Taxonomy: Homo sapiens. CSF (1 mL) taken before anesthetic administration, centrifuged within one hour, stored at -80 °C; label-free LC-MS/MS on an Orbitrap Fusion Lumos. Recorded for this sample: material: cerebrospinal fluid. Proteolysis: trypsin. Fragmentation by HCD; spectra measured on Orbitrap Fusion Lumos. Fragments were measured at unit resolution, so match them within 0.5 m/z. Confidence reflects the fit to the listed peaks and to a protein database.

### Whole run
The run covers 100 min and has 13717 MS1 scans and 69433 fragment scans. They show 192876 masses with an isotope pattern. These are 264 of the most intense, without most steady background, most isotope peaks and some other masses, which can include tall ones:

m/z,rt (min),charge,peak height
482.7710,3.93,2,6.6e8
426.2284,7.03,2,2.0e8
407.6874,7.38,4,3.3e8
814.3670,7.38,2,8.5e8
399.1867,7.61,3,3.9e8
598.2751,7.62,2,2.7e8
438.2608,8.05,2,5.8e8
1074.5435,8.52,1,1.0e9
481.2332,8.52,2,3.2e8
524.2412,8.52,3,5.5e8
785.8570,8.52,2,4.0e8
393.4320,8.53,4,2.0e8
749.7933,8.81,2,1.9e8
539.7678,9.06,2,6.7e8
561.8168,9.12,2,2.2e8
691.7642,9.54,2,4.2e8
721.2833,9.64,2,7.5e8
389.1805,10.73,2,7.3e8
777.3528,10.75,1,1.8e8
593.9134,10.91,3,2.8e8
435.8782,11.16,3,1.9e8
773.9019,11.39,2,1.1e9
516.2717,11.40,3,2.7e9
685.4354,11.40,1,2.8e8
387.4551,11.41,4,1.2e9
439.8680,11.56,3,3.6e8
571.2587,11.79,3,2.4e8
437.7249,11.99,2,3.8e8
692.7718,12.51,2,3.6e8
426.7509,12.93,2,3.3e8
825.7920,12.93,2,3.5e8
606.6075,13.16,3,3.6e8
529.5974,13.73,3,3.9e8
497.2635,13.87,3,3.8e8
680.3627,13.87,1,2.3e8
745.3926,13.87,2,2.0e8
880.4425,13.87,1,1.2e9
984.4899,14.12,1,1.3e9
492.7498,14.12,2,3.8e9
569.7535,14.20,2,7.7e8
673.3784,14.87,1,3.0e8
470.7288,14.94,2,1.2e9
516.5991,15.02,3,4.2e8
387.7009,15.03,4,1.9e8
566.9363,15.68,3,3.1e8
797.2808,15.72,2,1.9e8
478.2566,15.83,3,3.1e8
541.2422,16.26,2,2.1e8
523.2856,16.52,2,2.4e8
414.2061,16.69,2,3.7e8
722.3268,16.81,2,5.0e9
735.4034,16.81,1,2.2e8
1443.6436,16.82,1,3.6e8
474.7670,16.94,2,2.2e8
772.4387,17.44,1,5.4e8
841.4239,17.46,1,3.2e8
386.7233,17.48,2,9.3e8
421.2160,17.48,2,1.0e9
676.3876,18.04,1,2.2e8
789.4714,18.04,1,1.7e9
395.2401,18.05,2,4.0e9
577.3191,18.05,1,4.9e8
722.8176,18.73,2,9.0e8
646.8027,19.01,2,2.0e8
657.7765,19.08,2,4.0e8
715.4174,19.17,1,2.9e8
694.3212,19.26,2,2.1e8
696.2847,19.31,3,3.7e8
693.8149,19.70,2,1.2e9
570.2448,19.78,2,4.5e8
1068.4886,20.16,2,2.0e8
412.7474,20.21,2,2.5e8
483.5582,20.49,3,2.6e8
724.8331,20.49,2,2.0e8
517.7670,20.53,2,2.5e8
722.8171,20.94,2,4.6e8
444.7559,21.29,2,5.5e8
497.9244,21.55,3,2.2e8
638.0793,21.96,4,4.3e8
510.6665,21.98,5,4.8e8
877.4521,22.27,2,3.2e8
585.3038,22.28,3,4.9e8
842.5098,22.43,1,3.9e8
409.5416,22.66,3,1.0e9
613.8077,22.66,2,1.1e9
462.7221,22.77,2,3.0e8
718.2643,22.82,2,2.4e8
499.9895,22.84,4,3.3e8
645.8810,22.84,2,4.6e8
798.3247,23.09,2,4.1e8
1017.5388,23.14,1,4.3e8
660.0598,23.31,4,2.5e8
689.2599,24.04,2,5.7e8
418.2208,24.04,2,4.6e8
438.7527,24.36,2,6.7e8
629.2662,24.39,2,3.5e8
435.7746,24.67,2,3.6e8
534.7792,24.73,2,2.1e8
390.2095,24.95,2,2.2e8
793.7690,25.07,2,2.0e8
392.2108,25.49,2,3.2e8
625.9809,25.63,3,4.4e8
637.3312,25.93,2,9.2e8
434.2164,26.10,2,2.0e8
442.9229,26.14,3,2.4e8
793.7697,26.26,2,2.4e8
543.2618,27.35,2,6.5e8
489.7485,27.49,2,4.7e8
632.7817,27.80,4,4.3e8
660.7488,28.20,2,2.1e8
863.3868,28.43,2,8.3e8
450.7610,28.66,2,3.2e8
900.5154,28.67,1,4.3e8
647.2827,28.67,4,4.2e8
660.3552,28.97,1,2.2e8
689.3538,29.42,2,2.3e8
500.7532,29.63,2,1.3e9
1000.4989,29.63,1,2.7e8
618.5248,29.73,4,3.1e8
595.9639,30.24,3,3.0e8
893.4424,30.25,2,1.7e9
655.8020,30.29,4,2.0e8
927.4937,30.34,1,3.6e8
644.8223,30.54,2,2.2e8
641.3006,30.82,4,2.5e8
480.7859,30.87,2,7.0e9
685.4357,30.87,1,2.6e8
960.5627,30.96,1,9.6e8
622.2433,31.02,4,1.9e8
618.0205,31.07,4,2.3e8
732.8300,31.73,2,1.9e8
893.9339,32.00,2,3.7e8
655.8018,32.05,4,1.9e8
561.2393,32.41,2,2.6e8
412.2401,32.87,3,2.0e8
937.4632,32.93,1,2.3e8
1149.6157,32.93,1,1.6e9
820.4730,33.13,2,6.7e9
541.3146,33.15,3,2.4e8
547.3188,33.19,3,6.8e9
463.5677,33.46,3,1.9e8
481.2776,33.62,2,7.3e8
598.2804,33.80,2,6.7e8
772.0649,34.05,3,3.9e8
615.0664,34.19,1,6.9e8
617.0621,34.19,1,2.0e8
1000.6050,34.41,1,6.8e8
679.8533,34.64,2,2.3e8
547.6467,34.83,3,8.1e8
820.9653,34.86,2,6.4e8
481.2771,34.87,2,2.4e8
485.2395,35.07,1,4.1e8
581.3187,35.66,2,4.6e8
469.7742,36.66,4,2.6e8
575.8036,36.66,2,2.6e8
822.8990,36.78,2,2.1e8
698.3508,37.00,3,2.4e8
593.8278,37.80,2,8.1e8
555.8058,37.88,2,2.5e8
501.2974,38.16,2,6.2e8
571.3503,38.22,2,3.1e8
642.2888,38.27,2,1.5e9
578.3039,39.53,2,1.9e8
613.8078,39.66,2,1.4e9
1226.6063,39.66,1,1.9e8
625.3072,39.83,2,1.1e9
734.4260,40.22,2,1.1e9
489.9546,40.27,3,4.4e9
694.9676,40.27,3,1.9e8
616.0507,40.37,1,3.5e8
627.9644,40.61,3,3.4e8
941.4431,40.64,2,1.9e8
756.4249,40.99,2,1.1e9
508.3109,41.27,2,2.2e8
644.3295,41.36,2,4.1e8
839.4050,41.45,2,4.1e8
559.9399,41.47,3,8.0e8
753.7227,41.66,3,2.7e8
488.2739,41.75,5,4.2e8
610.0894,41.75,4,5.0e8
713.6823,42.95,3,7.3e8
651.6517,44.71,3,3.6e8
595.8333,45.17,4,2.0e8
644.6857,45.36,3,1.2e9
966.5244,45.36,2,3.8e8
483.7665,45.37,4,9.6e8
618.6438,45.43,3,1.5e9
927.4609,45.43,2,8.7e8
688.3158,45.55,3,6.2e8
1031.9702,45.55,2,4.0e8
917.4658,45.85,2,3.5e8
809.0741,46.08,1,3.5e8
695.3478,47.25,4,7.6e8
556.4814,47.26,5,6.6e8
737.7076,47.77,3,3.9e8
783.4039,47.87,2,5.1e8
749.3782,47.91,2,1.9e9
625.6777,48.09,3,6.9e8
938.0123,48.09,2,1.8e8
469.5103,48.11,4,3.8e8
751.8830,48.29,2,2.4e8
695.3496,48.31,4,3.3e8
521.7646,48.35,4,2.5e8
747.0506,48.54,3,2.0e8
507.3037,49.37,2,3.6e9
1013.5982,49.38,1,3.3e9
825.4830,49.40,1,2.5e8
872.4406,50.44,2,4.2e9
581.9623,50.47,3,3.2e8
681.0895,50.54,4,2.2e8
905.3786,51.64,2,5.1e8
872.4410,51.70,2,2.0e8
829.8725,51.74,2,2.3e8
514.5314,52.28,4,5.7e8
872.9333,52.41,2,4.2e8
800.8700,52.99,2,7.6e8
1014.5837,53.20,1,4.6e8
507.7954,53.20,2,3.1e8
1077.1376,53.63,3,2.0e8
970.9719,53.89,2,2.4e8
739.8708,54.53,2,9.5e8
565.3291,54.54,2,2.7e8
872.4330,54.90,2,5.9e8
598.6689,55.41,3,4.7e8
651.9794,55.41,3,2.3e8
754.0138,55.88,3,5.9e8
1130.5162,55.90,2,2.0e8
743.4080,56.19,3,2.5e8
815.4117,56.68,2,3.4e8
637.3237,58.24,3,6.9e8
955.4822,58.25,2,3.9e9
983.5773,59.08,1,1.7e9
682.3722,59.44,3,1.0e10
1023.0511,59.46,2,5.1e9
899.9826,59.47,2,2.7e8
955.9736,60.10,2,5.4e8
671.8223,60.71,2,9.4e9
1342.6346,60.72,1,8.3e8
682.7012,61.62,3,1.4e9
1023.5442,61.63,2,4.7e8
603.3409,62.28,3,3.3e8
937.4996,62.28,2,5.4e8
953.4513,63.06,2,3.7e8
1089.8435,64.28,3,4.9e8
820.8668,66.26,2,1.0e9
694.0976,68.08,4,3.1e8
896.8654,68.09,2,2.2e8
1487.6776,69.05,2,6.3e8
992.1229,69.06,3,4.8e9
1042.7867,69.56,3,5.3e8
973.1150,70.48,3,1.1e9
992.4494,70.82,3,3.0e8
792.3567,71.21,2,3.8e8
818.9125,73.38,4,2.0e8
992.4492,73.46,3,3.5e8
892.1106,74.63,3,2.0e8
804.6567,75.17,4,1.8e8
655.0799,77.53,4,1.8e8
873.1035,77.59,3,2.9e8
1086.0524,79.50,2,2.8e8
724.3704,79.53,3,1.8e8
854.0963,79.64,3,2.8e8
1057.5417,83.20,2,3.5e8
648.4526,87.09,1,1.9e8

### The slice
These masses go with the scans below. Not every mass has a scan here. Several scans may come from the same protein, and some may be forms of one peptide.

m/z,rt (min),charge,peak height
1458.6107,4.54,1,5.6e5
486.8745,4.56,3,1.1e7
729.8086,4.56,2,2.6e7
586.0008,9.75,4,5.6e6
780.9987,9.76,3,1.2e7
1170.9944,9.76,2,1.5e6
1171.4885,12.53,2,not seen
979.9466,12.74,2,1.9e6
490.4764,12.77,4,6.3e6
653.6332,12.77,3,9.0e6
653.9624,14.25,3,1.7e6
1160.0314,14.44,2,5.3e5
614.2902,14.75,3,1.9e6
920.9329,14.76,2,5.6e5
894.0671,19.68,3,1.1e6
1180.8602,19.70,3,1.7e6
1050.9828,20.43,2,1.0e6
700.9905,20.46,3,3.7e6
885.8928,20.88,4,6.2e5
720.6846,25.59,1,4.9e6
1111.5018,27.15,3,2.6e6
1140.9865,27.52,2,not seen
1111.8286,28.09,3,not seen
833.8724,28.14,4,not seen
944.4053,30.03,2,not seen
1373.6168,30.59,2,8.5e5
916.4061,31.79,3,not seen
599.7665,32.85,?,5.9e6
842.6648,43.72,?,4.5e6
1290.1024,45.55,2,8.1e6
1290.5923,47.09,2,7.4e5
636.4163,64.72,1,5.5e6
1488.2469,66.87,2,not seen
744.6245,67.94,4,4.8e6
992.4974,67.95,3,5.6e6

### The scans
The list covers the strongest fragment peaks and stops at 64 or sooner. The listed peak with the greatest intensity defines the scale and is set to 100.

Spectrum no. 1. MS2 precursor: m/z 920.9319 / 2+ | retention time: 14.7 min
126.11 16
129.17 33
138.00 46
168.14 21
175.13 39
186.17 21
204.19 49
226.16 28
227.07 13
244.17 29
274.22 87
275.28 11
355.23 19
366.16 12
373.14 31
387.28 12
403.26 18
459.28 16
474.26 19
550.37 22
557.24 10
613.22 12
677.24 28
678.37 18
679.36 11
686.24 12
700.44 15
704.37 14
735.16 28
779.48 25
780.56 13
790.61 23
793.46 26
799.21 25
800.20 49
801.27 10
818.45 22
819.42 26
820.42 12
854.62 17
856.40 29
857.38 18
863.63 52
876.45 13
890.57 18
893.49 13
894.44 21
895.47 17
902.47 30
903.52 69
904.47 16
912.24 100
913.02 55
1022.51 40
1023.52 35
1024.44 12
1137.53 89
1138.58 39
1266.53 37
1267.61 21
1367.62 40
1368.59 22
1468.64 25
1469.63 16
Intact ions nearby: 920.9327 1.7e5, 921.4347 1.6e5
Peak labels: 175.13 (y1); 274.22 (y2); 403.26 (y3); 550.37 (y4); 678.37 (y5); 779.48 (y6); 893.49 (y7); 1022.51 (y8); 1137.53 (y9); 1266.53 (y10); 1367.62 (y11); 1468.64 (y12); 863.63 (y14^2+); 244.17 (b2); 373.14 (b3); 474.26 (b4); 704.37 (b6); 819.42 (b7); 876.45 (y7-17); 226.16 (b2-18); 355.23 (b3-18); 557.24 (b5-18); 686.24 (b6-18); 912.24 (precursor-18^2+); 780.56 (y6 13C); 820.42 (b7 13C); 1138.58 (y9 13C); 1267.61 (y10 13C); 1368.59 (y11 13C); 1469.63 (y12 13C)
Best hit: DKETTEN[+0.9840]ENTKFEVR
Certainty: very likely, 90%
Other contenders: DKETTENEN[+0.9840]TKFEVR (long shot, 10%)
The fragments leave the site open.

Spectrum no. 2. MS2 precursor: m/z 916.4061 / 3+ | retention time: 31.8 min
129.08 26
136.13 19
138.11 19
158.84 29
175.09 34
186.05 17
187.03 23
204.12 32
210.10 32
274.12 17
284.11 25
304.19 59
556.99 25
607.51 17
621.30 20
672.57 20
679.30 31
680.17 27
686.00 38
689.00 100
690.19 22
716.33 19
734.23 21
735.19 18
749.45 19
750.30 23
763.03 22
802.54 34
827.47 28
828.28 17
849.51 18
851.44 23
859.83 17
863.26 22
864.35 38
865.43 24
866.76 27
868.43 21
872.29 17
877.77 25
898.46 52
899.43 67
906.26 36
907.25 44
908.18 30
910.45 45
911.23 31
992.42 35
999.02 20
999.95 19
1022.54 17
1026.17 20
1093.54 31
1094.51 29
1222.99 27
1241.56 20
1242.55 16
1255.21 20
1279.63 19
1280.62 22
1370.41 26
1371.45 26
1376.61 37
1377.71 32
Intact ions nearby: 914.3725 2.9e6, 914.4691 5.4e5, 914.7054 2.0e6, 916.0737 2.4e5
Peak labels: 175.09 (y1); 304.19 (y2); 210.10 (y3^2+); 679.30 (y5); 750.30 (y6); 864.35 (y7); 992.42 (y8); 1093.54 (y9); 1279.63 (y11); 1376.61 (y12); 689.00 (y12^2+); 1222.99 (y21^2+); 1280.62 (y22^2+); 187.03 (b2); 734.23 (b7); 556.99 (b10^2+); 1241.56 (b11); 621.30 (b11^2+); 1370.41 (b12); 686.00 (b12^2+); 763.03 (b14^2+); 827.47 (b15^2+); 877.77 (b16^2+); 999.02 (b18^2+); 284.11 (b3-18); 274.12 (a3); 865.43 (y7 13C); 1242.55 (b11 13C); 1371.45 (b12 13C); 1377.71 (y12 13C)
Best hit: GEDSSEEKHLEEPGETQNAFLN[+0.9840]ER selected as M+1
Certainty: very likely, 90%

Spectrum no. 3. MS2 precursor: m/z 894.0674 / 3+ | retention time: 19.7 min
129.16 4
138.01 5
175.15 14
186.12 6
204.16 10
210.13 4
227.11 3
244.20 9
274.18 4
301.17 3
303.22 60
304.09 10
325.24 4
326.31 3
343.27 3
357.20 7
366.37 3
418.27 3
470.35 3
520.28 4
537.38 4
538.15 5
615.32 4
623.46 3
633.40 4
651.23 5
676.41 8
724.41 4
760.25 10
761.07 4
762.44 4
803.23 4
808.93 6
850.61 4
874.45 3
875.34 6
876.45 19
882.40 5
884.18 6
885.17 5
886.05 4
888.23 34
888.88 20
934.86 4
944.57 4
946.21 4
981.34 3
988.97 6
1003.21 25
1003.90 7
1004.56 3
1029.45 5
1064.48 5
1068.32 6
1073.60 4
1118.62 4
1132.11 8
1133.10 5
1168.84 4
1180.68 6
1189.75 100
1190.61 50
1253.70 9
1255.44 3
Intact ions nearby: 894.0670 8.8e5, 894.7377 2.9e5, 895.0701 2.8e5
Peak labels: 175.15 (y1); 303.22 (y2); 418.27 (y3); 676.41 (y5); 1064.48 (y8); 944.57 (y15^2+); 1003.21 (b17^2+); 1132.11 (b19^2+); 1189.75 (b20^2+); 1253.70 (b21^2+); 1029.45 (b9-17); 760.25 (y18^3+ or y12-18^2+); 888.23 (precursor-18^3+)
Best hit: GSEEYRAPRPQSEESWDEEDKR
Certainty: very likely, 90%

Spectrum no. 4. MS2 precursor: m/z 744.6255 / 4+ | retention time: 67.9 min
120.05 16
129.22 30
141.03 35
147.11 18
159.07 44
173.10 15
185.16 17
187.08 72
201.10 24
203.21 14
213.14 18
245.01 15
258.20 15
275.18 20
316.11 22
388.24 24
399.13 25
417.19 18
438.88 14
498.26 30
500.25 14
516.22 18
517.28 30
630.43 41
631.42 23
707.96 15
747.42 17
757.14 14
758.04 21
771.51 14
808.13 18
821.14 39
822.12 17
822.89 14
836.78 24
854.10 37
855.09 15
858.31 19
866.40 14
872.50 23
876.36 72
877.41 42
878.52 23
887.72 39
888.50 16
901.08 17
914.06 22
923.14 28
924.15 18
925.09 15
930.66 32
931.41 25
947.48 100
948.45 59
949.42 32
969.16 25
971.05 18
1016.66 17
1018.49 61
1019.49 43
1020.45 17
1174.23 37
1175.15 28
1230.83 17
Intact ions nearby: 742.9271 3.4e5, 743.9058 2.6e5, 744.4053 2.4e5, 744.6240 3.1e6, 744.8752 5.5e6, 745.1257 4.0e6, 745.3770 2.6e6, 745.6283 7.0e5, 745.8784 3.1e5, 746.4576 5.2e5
Peak labels: 147.11 (y1); 275.18 (y2); 388.24 (y3); 517.28 (y4); 630.43 (y5); 876.36 (y7); 438.88 (y7^2+); 947.48 (y8); 1018.49 (y9); 1174.23 (y20^2+); 1230.83 (y21^2+); 821.14 (y21^3+); 854.10 (y22^3+); 887.72 (y23^3+); 930.66 (y24^3+); 187.08 (b2); 316.11 (b3); 417.19 (b4); 516.22 (b5); 866.40 (b15^2+); 923.14 (b16^2+); 500.25 (y4-17); 399.13 (b4-18); 498.26 (b5-18); 914.06 (b16-18^2+); 159.07 (a2); 877.41 (y7 13C); 948.45 (y8 13C); 1019.49 (y9 13C)
Best hit: ADQ[+0.9840]TVLTEDEKKELENLAAMDLELQK
Certainty: near certain, 99%

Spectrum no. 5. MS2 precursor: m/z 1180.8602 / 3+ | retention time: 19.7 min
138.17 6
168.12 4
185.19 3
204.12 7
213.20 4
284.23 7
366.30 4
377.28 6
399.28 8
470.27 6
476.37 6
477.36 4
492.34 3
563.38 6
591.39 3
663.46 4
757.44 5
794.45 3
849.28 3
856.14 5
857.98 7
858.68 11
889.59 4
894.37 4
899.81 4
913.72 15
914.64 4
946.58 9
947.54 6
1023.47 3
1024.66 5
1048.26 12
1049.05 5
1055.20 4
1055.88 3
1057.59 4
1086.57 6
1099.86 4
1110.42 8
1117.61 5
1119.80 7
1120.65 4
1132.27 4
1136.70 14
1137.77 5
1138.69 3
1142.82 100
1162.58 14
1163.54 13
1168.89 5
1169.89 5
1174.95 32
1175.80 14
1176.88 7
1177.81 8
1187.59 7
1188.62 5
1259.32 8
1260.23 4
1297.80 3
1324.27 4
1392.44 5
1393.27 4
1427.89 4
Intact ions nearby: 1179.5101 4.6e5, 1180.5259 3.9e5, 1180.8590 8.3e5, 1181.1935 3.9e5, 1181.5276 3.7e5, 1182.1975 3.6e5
Peak labels: 377.28 (y3); 492.34 (y4); 563.38 (y5); 889.59 (y8); 946.58 (y9); 857.98 (y16^2+); 1259.32 (y25^2+); 1392.44 (y27^2+); 1427.89 (y28^2+); 1048.26 (y31^3+); 213.20 (b2); 284.23 (b3); 399.28 (b4); 470.27 (b5); 757.44 (b8); 894.37 (b9); 1023.47 (b10); 1110.42 (b11); 1297.80 (b26^2+); 1057.59 (y10-17); 185.19 (a2); 913.72 (b19^2+ or y18-17^2+); 1174.95 (precursor-18^3+); 947.54 (y9 13C)
Best hit: DPADASEAHESSSRGEAGAPGEEDIQGPTKADTEK selected as M+1
Certainty: very likely, 90%

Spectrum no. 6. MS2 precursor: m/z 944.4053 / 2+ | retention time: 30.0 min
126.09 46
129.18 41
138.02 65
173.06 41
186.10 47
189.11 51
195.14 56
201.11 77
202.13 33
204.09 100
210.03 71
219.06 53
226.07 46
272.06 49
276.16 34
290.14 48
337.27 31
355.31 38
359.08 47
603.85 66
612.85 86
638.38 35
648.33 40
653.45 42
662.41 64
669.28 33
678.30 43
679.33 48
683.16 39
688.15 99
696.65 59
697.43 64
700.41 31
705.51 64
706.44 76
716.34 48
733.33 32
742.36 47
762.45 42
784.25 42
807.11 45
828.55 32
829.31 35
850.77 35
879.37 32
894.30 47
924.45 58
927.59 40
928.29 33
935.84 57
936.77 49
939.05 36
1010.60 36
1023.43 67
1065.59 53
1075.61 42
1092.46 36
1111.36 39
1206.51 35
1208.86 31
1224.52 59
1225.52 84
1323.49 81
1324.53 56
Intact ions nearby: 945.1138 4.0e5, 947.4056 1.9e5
Peak labels: 189.11 (y2); 276.16 (y3); 195.14 (b2); 678.30 (b6); 894.30 (b8); 1023.43 (b9); 1224.52 (b11); 1323.49 (b12); 1092.46 (b10-18); 1206.51 (b11-18); 1324.53 (b12 13C)
Best hit: GHPQEESEESNVSMASLG
Certainty: near certain, 99%

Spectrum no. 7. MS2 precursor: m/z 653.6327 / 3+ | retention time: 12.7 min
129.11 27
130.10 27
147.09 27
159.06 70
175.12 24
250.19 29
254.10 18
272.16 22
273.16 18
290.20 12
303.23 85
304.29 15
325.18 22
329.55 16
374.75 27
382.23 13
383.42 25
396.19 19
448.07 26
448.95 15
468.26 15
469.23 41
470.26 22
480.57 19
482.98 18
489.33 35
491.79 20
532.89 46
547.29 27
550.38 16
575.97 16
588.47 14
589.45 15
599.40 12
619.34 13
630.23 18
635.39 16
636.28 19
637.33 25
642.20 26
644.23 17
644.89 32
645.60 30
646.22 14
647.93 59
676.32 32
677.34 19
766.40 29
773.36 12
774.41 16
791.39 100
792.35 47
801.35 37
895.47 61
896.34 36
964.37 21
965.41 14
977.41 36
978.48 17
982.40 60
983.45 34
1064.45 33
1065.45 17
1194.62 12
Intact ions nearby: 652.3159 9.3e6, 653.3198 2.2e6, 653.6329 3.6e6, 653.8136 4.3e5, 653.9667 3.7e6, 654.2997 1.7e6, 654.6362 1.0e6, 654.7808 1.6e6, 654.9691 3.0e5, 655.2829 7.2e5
Against scan 3, this peptide measures about 721.30 Da lighter. Recurring here: that scan's y1, y2, y5 and y8. Shifted by that mass, divided by the ion's charge: scan 3's b17^2+ to 642.20 (b11^2+ here).
Peak labels: 175.12 (y1); 303.23 (y2); 547.29 (y4); 676.32 (y5); 791.39 (y6); 396.19 (y6^2+); 977.41 (y7); 489.33 (y7^2+); 1064.45 (y8); 532.89 (y8^2+); 630.23 (y15^3+); 325.18 (b3); 550.38 (b5); 637.33 (b6); 766.40 (b7); 895.47 (b8); 448.07 (b8^2+); 982.40 (b9); 491.79 (b9^2+); 642.20 (b11^2+); 773.36 (y6-18); 619.34 (b6-18); 482.98 (b9-18^2+); 575.97 (b10-18^2+); 647.93 (precursor-18^3+); 159.06 (immonium W); 792.35 (y6 13C); 896.34 (b8 13C); 978.48 (y7 13C); 983.45 (b9 13C); 1065.45 (y8 13C)
Best hit: APRPQSEESWDEEDKR
Certainty: near certain, 99%

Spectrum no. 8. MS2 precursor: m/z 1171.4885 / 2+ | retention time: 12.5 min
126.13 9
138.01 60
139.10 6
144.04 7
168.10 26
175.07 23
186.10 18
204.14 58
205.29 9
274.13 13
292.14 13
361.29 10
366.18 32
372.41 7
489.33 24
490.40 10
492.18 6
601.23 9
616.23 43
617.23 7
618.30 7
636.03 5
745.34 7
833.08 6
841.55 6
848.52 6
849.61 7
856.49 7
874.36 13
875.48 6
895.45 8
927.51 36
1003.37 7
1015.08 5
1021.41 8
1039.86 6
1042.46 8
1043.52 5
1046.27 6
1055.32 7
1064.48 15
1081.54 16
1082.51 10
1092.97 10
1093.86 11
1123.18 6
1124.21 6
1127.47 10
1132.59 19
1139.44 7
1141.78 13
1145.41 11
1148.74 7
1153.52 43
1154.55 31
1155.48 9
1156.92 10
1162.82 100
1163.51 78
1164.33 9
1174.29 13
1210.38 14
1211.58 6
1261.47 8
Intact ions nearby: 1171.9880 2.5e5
Peak labels: 175.07 (y1); 361.29 (y3); 489.33 (y4); 618.30 (y5); 895.45 (y7); 1081.54 (y9); 616.23 (b5); 745.34 (b6); 874.36 (b7); 1003.37 (b8); 1132.59 (b9); 1261.47 (b10); 927.51 (b15^2+); 601.23 (y5-17); 856.49 (b7-18); 1162.82 (precursor-18^2+); 490.40 (y4 13C); 617.23 (b5 13C); 875.48 (b7 13C); 1082.51 (y9 13C)
Best hit: SQREDEEEEEGENYQ[+0.9840]KGER
Certainty: very likely, 95%

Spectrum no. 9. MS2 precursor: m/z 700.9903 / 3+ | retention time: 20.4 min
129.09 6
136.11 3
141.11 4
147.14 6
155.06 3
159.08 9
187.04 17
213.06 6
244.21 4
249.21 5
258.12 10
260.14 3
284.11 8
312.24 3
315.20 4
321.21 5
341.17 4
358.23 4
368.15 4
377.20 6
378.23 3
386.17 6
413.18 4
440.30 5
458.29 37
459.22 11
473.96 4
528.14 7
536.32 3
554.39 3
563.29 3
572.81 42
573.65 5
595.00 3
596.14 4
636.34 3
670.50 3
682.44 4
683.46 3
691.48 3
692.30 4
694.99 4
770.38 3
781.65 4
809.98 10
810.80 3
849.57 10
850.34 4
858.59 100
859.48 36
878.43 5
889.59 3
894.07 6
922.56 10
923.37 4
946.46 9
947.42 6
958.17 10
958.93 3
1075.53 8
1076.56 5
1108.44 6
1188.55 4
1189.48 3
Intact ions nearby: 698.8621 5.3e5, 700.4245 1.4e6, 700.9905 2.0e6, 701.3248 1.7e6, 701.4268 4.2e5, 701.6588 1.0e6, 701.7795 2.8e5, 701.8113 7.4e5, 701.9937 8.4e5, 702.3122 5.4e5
Peak labels: 147.14 (y1); 377.20 (y3); 563.29 (y5); 691.48 (y6); 889.59 (y8); 946.46 (y9); 1075.53 (y10); 1188.55 (y11); 595.00 (y11^2+); 809.98 (y15^2+); 858.59 (y16^2+); 572.81 (y16^3+); 894.07 (y17^2+); 922.56 (y18^2+); 958.17 (y19^2+); 187.04 (b2); 258.12 (b3); 315.20 (b4); 386.17 (b5); 129.09 (y1-18); 849.57 (y16-18^2+); 368.15 (b5-18); 159.08 (a2); 947.42 (y9 13C); 1076.56 (y10 13C); 1189.48 (y11 13C)
Best hit: GEAGAPGEEDIQ[+0.9840]GPTKADTEK
Certainty: very likely, 95%

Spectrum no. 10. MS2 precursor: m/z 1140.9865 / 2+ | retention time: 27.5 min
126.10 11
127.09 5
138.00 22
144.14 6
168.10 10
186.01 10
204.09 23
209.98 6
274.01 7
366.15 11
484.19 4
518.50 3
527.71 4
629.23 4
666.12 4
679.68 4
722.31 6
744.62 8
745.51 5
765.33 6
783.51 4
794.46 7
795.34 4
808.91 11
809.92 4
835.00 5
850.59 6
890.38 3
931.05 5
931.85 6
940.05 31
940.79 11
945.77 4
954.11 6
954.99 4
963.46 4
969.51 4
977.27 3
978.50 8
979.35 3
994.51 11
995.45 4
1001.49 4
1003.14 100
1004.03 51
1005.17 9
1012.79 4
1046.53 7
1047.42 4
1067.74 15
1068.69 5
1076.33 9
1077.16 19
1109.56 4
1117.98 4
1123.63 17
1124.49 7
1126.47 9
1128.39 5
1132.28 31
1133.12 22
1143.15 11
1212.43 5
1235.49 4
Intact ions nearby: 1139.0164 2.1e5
Peak labels: 1235.49 (y10); 940.05 (y15^2+); 274.01 (b3); 722.31 (b6); 890.38 (b8); 1046.53 (b9); 808.91 (b14^2+); 1003.14 (b17^2+); 1067.74 (b18^2+); 1126.47 (b10-17); 765.33 (a7); 744.62 (y12^2+ or b13^2+); 1132.28 (precursor-18^2+); 1047.42 (b9 13C)
Best hit: GSEEYRAPRPQSEESWDEE
Certainty: near certain, 99%

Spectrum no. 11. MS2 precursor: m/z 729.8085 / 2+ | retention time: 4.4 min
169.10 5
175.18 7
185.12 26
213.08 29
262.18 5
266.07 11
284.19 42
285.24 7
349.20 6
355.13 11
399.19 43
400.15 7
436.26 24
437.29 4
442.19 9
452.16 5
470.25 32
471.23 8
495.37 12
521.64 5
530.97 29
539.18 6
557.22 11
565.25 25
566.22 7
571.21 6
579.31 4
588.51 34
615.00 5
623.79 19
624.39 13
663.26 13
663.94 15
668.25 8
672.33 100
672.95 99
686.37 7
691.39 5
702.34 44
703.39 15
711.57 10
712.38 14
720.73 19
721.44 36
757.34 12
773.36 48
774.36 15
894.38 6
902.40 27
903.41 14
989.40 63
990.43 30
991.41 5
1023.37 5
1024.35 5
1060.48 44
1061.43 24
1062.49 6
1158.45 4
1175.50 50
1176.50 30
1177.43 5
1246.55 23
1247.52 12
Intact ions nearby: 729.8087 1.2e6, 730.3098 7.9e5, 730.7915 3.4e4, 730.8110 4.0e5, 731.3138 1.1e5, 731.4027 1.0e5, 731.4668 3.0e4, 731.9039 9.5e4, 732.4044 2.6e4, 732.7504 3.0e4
Peak labels: 175.18 (y1); 262.18 (y2); 349.20 (y3); 436.26 (y4); 565.25 (y5); 702.34 (y6); 773.36 (y7); 902.40 (y8); 989.40 (y9); 495.37 (y9^2+); 1060.48 (y10); 530.97 (y10^2+); 1175.50 (y11); 588.51 (y11^2+); 1246.55 (y12); 623.79 (y12^2+); 672.33 (y13^2+); 213.08 (b2); 284.19 (b3); 399.19 (b4); 470.25 (b5); 557.22 (b6); 686.37 (b7); 757.34 (b8); 894.38 (b9); 1023.37 (b10); 1158.45 (y11-17); 579.31 (y11-18^2+); 663.26 (y13-18^2+); 266.07 (b3-18); 452.16 (b5-18); 539.18 (b6-18); 668.25 (b7-18); 185.12 (a2); 442.19 (a5); 720.73 (precursor-18^2+); 400.15 (b4 13C); 437.29 (y4 13C); 471.23 (b5 13C); 566.22 (y5 13C); 703.39 (y6 13C); 774.36 (y7 13C); 903.41 (y8 13C); 990.43 (y9 13C); 1061.43 (y10 13C); 1176.50 (y11 13C); 1247.52 (y12 13C)
Best hit: DPADASEAHESSSR
Certainty: near certain, 99%

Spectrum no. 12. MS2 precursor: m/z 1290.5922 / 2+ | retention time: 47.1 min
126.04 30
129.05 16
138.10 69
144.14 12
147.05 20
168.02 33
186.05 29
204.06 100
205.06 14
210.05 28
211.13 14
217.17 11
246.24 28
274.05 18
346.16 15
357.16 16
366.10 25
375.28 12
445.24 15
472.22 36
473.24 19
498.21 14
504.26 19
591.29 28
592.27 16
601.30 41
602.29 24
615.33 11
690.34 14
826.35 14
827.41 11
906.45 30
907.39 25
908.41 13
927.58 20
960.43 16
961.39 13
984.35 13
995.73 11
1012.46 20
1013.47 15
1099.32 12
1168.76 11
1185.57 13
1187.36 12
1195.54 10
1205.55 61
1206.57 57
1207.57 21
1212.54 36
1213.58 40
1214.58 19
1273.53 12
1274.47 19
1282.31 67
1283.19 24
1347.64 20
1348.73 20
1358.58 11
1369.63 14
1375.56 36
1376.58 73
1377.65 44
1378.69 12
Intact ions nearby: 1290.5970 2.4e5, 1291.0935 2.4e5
Peak labels: 147.05 (y1); 246.24 (y2); 375.28 (y3); 504.26 (y4); 591.29 (y5); 690.34 (y6); 906.45 (y8); 1205.55 (y11); 357.16 (b3); 472.22 (b4); 601.30 (b5); 826.35 (b7); 1012.46 (b8); 1212.54 (b10); 1375.56 (b11); 129.05 (y1-18); 1195.54 (b10-17); 1358.58 (b11-17); 984.35 (a8); 1347.64 (a11); 1013.47 (b8 13C); 1206.57 (y11 13C)
Best hit: ERADEPQWSLYPSDSQ[+0.9840]VSEEVK
Certainty: very likely, 90%

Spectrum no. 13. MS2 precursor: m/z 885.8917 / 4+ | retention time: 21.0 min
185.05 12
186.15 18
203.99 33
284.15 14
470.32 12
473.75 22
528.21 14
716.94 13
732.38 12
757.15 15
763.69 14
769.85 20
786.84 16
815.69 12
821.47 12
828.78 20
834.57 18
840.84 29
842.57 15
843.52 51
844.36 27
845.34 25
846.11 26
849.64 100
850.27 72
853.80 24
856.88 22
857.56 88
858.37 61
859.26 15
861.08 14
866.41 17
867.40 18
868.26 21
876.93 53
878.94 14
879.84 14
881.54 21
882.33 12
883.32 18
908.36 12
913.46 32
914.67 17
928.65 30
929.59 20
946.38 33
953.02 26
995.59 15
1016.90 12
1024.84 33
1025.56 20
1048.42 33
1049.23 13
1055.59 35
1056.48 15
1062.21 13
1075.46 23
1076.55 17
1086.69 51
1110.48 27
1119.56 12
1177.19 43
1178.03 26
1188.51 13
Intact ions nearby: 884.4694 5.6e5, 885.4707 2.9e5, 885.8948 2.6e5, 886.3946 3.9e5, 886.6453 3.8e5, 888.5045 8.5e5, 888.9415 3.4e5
Against scan 9, this peptide measures about 1439.59 Da heavier. Recurring here: scan 9's y9, y10 and y11.
Peak labels: 946.38 (y9); 473.75 (y9^2+); 1075.46 (y10); 1188.51 (y11); 716.94 (y13^2+); 883.32 (y26^3+); 1024.84 (y30^3+); 1048.42 (y31^3+); 1086.69 (y32^3+); 284.15 (b3); 470.32 (b5); 757.15 (b8); 849.64 (b17^2+); 913.46 (b19^2+); 1119.56 (b23^2+); 1177.19 (b24^2+); 185.05 (a2); 881.54 (precursor-18^4+); 1076.55 (y10 13C)
Best hit: DPADASEAHESSSRGEAGAPGEEDIQ[+0.9840]GPTKADTEK
Certainty: very likely, 85%

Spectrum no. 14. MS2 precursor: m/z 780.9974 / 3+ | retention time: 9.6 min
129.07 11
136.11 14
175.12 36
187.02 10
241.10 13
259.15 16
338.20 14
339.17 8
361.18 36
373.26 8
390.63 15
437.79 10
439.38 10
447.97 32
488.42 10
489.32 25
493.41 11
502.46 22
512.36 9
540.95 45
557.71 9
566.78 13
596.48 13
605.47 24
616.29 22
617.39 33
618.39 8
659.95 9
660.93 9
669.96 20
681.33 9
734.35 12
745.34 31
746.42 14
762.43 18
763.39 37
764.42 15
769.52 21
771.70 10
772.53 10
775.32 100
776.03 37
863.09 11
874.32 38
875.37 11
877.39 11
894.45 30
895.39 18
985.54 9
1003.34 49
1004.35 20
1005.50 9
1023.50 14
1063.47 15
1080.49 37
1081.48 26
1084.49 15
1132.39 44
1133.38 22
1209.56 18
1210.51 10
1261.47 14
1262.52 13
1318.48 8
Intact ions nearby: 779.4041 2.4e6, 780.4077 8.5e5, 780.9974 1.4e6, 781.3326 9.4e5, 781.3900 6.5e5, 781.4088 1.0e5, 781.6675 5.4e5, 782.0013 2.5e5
Relative to scan 8, this peptide measures about 0.99 Da lighter. Shared peaks include scan 8's b6, b7, b8, b9, b10, y1, y3 and y4.
Peak labels: 175.12 (y1); 361.18 (y3); 489.32 (y4); 617.39 (y5); 894.45 (y7); 447.97 (y7^2+); 1023.50 (y8); 512.36 (y8^2+); 1080.49 (y9); 540.95 (y9^2+); 1209.56 (y10); 605.47 (y10^2+); 669.96 (y11^2+); 734.35 (y12^2+); 985.54 (y16^2+); 616.29 (b5); 745.34 (b6); 373.26 (b6^2+); 874.32 (b7); 437.79 (b7^2+); 1003.34 (b8); 502.46 (b8^2+); 1132.39 (b9); 566.78 (b9^2+); 1261.47 (b10); 1318.48 (b11); 659.95 (b11^2+); 863.09 (b14^2+); 762.43 (y6-18); 763.39 (y6-17); 877.39 (y7-17); 596.48 (y10-18^2+); 557.71 (b9-18^2+); 660.93 (y11-18^2+ or b16^3+); 1063.47 (y17^2+ or y9-17); 775.32 (precursor-18^3+); 136.11 (immonium Y); 618.39 (y5 13C); 746.42 (b6 13C); 764.42 (y6-17 13C); 875.37 (b7 13C); 895.39 (y7 13C); 1004.35 (b8 13C); 1081.48 (y9 13C); 1133.38 (b9 13C); 1210.51 (y10 13C); 1262.52 (b10 13C)
Best hit: SQREDEEEEEGENYQKGER
Certainty: near certain, 99%

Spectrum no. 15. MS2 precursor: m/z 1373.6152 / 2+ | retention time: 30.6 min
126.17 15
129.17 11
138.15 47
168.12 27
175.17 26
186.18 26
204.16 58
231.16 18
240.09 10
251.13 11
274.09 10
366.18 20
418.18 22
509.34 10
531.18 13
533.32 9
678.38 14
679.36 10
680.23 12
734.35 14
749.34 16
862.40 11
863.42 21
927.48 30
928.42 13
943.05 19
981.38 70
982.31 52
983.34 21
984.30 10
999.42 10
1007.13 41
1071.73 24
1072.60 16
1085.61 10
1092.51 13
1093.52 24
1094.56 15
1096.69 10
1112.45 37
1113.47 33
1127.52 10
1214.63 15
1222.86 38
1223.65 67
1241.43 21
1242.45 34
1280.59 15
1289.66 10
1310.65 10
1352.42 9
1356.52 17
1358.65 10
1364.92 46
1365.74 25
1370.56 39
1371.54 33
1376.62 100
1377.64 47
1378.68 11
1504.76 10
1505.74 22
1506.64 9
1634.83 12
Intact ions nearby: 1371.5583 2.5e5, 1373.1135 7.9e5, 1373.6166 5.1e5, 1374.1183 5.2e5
Peak labels: 175.17 (y1); 418.18 (y3); 531.18 (y4); 678.38 (y5); 749.34 (y6); 863.42 (y7); 1093.52 (y9); 1376.62 (y12); 1505.74 (y13); 1634.83 (y14); 943.05 (y16^2+); 1007.13 (y17^2+); 1071.73 (y18^2+); 1222.86 (y21^2+); 1280.59 (y22^2+); 862.40 (b8); 999.42 (b9); 1112.45 (b10); 1241.43 (b11); 1370.56 (b12); 1358.65 (y12-18); 981.38 (b9-18); 274.09 (a3); 734.35 (b7 or b13^2+); 1364.92 (precursor-18^2+); 982.31 (b9-18 13C); 1371.54 (b12 13C); 1377.64 (y12 13C)
Best hit: GEDSSEEKHLEEPGETQ[+0.9840]NAFLNER
Certainty: likely, 75%

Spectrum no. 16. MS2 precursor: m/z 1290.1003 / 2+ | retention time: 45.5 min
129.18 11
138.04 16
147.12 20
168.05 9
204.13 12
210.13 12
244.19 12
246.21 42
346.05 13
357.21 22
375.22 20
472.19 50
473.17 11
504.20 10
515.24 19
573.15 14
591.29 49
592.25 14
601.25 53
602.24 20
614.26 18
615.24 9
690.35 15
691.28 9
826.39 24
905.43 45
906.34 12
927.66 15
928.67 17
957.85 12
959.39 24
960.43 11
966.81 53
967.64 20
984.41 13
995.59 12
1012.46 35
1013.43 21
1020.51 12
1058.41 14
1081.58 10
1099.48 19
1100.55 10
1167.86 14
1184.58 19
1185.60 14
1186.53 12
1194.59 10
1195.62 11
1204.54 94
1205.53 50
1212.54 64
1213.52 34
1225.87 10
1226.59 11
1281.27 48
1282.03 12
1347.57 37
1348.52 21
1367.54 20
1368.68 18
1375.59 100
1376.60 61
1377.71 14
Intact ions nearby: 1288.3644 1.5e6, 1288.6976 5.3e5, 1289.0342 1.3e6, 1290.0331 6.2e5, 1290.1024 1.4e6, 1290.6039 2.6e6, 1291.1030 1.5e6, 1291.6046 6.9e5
Relative to scan 12, the neutral mass is about 0.98 Da lighter. The peaks in common include scan 12's b10, b11, y1, y2, y3, y4, y5 and y6.
Peak labels: 147.12 (y1); 246.21 (y2); 375.22 (y3); 504.20 (y4); 591.29 (y5); 690.35 (y6); 905.43 (y8); 1020.51 (y9); 1204.54 (y11); 1367.54 (y12); 1225.87 (y21^2+); 357.21 (b3); 472.19 (b4); 601.25 (b5); 826.39 (b7); 1012.46 (b8); 1099.48 (b9); 1212.54 (b10); 1375.59 (b11); 129.18 (y1-18); 1194.59 (b10-18); 1195.62 (b10-17); 984.41 (a8); 1184.58 (a10); 1281.27 (precursor-18^2+); 473.17 (b4 13C); 592.25 (y5 13C); 602.24 (b5 13C); 906.34 (y8 13C); 1013.43 (b8 13C); 1100.55 (b9 13C); 1205.53 (y11 13C); 1213.52 (b10 13C); 1368.68 (y12 13C); 1376.60 (b11 13C)
Best hit: ERADEPQWSLYPSDSQVSEEVK
Certainty: near certain, 99%

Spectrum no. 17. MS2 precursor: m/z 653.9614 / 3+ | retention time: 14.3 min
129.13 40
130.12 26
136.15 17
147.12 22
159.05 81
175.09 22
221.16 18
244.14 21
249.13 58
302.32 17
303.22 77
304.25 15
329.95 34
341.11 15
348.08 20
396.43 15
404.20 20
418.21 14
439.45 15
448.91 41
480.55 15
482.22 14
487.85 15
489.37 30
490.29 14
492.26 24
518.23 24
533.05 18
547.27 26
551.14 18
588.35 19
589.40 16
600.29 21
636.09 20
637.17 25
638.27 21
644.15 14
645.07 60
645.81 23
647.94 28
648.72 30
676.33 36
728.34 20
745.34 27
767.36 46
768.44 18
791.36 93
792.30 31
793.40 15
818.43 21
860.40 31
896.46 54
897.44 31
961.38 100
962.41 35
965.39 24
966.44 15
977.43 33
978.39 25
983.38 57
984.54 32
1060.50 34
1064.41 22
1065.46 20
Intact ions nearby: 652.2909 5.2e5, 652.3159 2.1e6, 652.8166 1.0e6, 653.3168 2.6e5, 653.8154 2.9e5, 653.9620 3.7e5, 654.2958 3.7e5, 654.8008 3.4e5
Compared with scan 7, the neutral mass is about 0.99 Da heavier. The peaks in common include that scan's y2, y4, y5, y6, y7, y7^2+, y8 and y8^2+.
Peak labels: 175.09 (y1); 303.22 (y2); 418.21 (y3); 547.27 (y4); 676.33 (y5); 791.36 (y6); 977.43 (y7); 489.37 (y7^2+); 1064.41 (y8); 533.05 (y8^2+); 818.43 (y13^2+); 551.14 (b5); 767.36 (b7); 448.91 (b8^2+); 983.38 (b9); 492.26 (b9^2+); 404.20 (b4-18); 965.39 (b9-18); 896.46 (y14^2+ or b8); 647.94 (precursor-18^3+); 159.05 (immonium W); 768.44 (b7 13C); 792.30 (y6 13C); 966.44 (b9-18 13C); 978.39 (y7 13C); 984.54 (b9 13C)
Best hit: APRPQ[+0.9840]SEESWDEEDKR
Certainty: very likely, 95%

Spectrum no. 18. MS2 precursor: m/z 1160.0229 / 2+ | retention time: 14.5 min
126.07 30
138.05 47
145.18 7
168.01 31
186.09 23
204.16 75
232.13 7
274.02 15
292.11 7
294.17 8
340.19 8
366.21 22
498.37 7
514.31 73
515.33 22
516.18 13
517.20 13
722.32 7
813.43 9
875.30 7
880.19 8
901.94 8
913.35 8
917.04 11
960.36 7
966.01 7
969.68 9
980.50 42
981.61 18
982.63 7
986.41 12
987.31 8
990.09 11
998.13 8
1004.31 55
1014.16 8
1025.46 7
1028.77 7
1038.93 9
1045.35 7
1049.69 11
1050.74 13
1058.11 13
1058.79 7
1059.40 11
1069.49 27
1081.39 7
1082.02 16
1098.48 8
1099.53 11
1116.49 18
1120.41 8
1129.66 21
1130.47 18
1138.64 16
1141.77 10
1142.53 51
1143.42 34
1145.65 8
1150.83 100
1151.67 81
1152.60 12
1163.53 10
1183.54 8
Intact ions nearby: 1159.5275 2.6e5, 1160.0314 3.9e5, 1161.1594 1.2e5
Peak labels: 232.13 (y2); 514.31 (y5); 813.43 (y8); 969.68 (y9); 1098.48 (y10); 722.32 (y13^2+); 880.19 (y16^2+); 990.09 (y18^2+); 1058.79 (y19^2+); 340.19 (b3); 875.30 (b8); 1049.69 (y19-18^2+); 1150.83 (precursor-18^2+); 515.33 (y5 13C)
Best hit: MAHGYGEESEEERGLEPGKGR selected as M+1
Certainty: toss-up, 40%

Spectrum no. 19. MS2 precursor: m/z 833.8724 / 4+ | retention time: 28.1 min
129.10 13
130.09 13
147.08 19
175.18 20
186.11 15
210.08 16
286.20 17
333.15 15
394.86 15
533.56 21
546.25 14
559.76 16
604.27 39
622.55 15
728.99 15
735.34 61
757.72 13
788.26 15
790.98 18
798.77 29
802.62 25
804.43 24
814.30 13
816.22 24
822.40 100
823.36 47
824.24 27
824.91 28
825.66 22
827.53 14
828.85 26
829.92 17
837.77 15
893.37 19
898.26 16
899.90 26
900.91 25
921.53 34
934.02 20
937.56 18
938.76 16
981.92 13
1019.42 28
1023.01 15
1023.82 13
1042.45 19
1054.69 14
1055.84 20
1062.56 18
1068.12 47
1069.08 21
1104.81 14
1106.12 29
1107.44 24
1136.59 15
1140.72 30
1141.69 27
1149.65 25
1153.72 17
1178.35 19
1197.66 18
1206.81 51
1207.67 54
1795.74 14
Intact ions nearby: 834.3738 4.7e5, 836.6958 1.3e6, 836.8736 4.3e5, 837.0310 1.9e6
Peak labels: 147.08 (y1); 333.15 (y3); 604.27 (y6); 735.34 (y7); 822.40 (y8); 921.53 (y9); 175.18 (b2); 1106.12 (b21^2+); 1149.65 (b22^2+); 1206.81 (b23^2+); 837.77 (b24^3+); 129.10 (y1-18); 130.09 (y1-17); 286.20 (b3-18); 1042.45 (b11-18); 1140.72 (b22-18^2+); 1197.66 (b23-18^2+); 798.77 (y15^2+ or b23-18^3+); 804.43 (b16^2+ or y8-18); 823.36 (y8 13C)
Best hit: SSQ[+0.9840]GGSLPSEEKGHPQEESEESNVSMASLGEK
Certainty: likely, 75%
Other contenders: SSQGGSLPSEEKGHPQ[+0.9840]EESEESNVSMASLGEK (long shot, 15%)
The fragments leave the site open.

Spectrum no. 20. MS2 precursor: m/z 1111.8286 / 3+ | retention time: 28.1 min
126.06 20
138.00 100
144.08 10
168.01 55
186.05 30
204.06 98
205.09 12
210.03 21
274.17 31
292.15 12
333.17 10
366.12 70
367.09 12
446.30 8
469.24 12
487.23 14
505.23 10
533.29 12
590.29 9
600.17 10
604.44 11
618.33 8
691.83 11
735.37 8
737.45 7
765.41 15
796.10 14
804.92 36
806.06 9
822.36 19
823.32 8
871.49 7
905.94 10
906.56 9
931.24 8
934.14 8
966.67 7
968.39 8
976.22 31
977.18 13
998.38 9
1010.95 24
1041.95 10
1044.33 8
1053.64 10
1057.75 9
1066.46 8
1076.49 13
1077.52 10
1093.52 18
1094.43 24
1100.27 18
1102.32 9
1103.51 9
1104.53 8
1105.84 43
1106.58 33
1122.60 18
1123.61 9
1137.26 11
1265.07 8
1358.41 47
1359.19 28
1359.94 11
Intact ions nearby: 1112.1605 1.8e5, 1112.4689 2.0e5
Peak labels: 333.17 (y3); 446.30 (y4); 533.29 (y5); 604.44 (y6); 735.37 (y7); 822.36 (y8); 1122.60 (y11); 976.22 (y18^2+); 1044.33 (y19^2+); 1137.26 (y21^2+); 1358.41 (y25^2+); 905.94 (y25^3+); 1053.64 (y30^3+); 505.23 (b6); 618.33 (b7); 931.24 (b10); 691.83 (b14^2+); 1041.95 (b20^2+); 487.23 (b6-18); 600.17 (b7-18); 590.29 (a7); 823.32 (y8 13C); 1123.61 (y11 13C)
Best hit: SSQ[+0.9840]GGSLPSEEKGHPQEESEESNVSMASLGEK selected as M+1
Certainty: likely, 75%
Other contenders: SSQ[+0.9840]GGSLPSEEKGHPQ[+0.9840]EESEESNVSMASLGEK (long shot, 15%)
Either deamidation, or the instrument picked a heavier isotope.

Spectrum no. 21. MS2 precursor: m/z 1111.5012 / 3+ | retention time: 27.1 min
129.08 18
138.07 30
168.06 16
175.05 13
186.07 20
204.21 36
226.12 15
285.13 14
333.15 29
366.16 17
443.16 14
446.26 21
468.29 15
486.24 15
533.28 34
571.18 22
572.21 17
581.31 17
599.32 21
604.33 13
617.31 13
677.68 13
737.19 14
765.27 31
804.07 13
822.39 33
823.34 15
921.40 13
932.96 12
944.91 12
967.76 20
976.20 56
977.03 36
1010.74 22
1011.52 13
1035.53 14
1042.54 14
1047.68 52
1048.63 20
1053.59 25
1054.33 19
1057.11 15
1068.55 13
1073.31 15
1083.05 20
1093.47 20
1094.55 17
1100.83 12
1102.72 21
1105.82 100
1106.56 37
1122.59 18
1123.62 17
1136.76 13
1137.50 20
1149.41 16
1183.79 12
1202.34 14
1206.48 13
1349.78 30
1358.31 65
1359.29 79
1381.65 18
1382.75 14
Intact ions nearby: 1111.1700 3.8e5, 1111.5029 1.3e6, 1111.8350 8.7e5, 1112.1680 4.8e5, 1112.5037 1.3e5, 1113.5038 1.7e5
Peak labels: 333.15 (y3); 446.26 (y4); 533.28 (y5); 604.33 (y6); 822.39 (y8); 921.40 (y9); 1035.53 (y10); 1122.59 (y11); 976.20 (y18^2+); 1073.31 (y20^2+); 1137.50 (y21^2+); 1358.31 (y25^2+); 1010.74 (y29^3+); 175.05 (b2); 617.31 (b7); 1381.65 (b14); 804.07 (b16^2+); 932.96 (b18^2+); 1149.41 (b22^2+); 1206.48 (b23^2+); 129.08 (y1-18); 285.13 (b3-18); 486.24 (b6-18); 599.32 (b7-18); 823.34 (y8 13C); 1382.75 (b14 13C)
Best hit: SSQGGSLPSEEKGHPQEESEESNVSMASLGEK selected as M+1
Certainty: toss-up, 60%
Other contenders: SSQGGSLPSEEKGHPQ[+0.9840]EESEESNVSMASLGEK (long shot, 20%)

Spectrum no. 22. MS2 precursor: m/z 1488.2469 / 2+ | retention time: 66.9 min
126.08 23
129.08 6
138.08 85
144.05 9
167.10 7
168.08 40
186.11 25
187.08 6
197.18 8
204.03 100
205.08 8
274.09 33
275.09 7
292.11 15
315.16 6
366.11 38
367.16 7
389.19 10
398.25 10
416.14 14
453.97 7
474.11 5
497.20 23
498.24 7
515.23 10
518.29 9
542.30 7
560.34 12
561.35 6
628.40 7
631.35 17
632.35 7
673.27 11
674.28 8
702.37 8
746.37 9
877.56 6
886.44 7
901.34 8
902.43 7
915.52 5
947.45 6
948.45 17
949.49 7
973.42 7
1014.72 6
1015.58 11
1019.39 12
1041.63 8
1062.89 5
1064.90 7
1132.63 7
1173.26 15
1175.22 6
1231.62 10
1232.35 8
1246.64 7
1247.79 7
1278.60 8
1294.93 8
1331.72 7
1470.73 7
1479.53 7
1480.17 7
Peak labels: 389.19 (y3); 518.29 (y4); 631.35 (y5); 746.37 (y6); 877.56 (y7); 948.45 (y8); 1019.39 (y9); 1132.63 (y10); 1246.64 (y11); 1231.62 (y21^2+); 187.08 (b2); 315.16 (b3); 416.14 (b4); 515.23 (b5); 628.40 (b6); 973.42 (b9); 1173.26 (b21^2+); 129.08 (y1-18); 398.25 (b4-18); 497.20 (b5-18); 632.35 (y5 13C); 949.49 (y8 13C); 1247.79 (y11 13C)
Best hit: ADQTVLTEDEKKELENLAAMDLELQ[+0.9840]K
Certainty: very likely, 90%

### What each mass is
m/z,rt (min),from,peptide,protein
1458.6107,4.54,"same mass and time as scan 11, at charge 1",DPADASEAHESSSR,CHGB
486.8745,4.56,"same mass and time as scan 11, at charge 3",DPADASEAHESSSR,CHGB
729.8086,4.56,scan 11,DPADASEAHESSSR,CHGB
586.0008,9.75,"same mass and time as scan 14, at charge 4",SQREDEEEEEGENYQKGER,CHGB
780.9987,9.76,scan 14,SQREDEEEEEGENYQKGER,CHGB
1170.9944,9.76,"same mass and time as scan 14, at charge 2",SQREDEEEEEGENYQKGER,CHGB
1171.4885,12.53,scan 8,SQREDEEEEEGENYQ[+0.9840]KGER,CHGB
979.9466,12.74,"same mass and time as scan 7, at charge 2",APRPQSEESWDEEDKR,CHGB
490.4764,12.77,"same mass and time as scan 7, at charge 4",APRPQSEESWDEEDKR,CHGB
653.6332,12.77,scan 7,APRPQSEESWDEEDKR,CHGB
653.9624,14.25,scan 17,APRPQ[+0.9840]SEESWDEEDKR,CHGB
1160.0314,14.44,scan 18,MAHGYGEESEEERGLEPGKGR selected as M+1 (only a guess),"CHGB, if the peptide is right"
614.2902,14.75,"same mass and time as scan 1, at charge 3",DKETTEN[+0.9840]ENTKFEVR (site uncertain),CHGB
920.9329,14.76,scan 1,DKETTEN[+0.9840]ENTKFEVR (site uncertain),CHGB
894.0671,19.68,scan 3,GSEEYRAPRPQSEESWDEEDKR,CHGB
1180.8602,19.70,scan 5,DPADASEAHESSSRGEAGAPGEEDIQGPTKADTEK selected as M+1,CHGB
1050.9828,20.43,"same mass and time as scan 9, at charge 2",GEAGAPGEEDIQ[+0.9840]GPTKADTEK,CHGB
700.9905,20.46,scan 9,GEAGAPGEEDIQ[+0.9840]GPTKADTEK,CHGB
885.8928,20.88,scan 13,DPADASEAHESSSRGEAGAPGEEDIQ[+0.9840]GPTKADTEK,CHGB
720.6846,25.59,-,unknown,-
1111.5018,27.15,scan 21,SSQGGSLPSEEKGHPQEESEESNVSMASLGEK selected as M+1 (modification uncertain),CHGB
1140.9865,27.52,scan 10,GSEEYRAPRPQSEESWDEE,CHGB
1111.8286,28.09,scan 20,SSQ[+0.9840]GGSLPSEEKGHPQEESEESNVSMASLGEK selected as M+1 (uncertain),CHGB
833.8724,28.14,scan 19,SSQ[+0.9840]GGSLPSEEKGHPQEESEESNVSMASLGEK (site uncertain),CHGB
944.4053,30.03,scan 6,GHPQEESEESNVSMASLG,CHGB
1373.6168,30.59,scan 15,GEDSSEEKHLEEPGETQ[+0.9840]NAFLNER (uncertain),"CHGB, if the peptide is right"
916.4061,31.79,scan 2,GEDSSEEKHLEEPGETQNAFLN[+0.9840]ER selected as M+1,CHGB
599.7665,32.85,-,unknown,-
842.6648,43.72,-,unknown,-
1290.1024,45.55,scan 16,ERADEPQWSLYPSDSQVSEEVK,CHGB
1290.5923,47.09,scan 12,ERADEPQWSLYPSDSQ[+0.9840]VSEEVK,CHGB
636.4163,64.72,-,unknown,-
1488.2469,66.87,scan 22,ADQTVLTEDEKKELENLAAMDLELQ[+0.9840]K,CHGB
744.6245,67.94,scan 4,ADQ[+0.9840]TVLTEDEKKELENLAAMDLELQK,CHGB
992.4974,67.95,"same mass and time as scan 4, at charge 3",ADQ[+0.9840]TVLTEDEKKELENLAAMDLELQK,CHGB

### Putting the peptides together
- Scans 1, 2, 3, 4, 5, 6, 7, 8, 9, 10, 11, 12, 13, 14, 16, 17, 19, 20, 21 and 22: 13 peptides of Secretogranin-1 (CHGB, P05060). These scans cover residues 70-84, 88-122, 132-153, 160-202, 293-324, 366-387 and 643-668 of its 677 residues. Scans 15 and 18 may belong here too.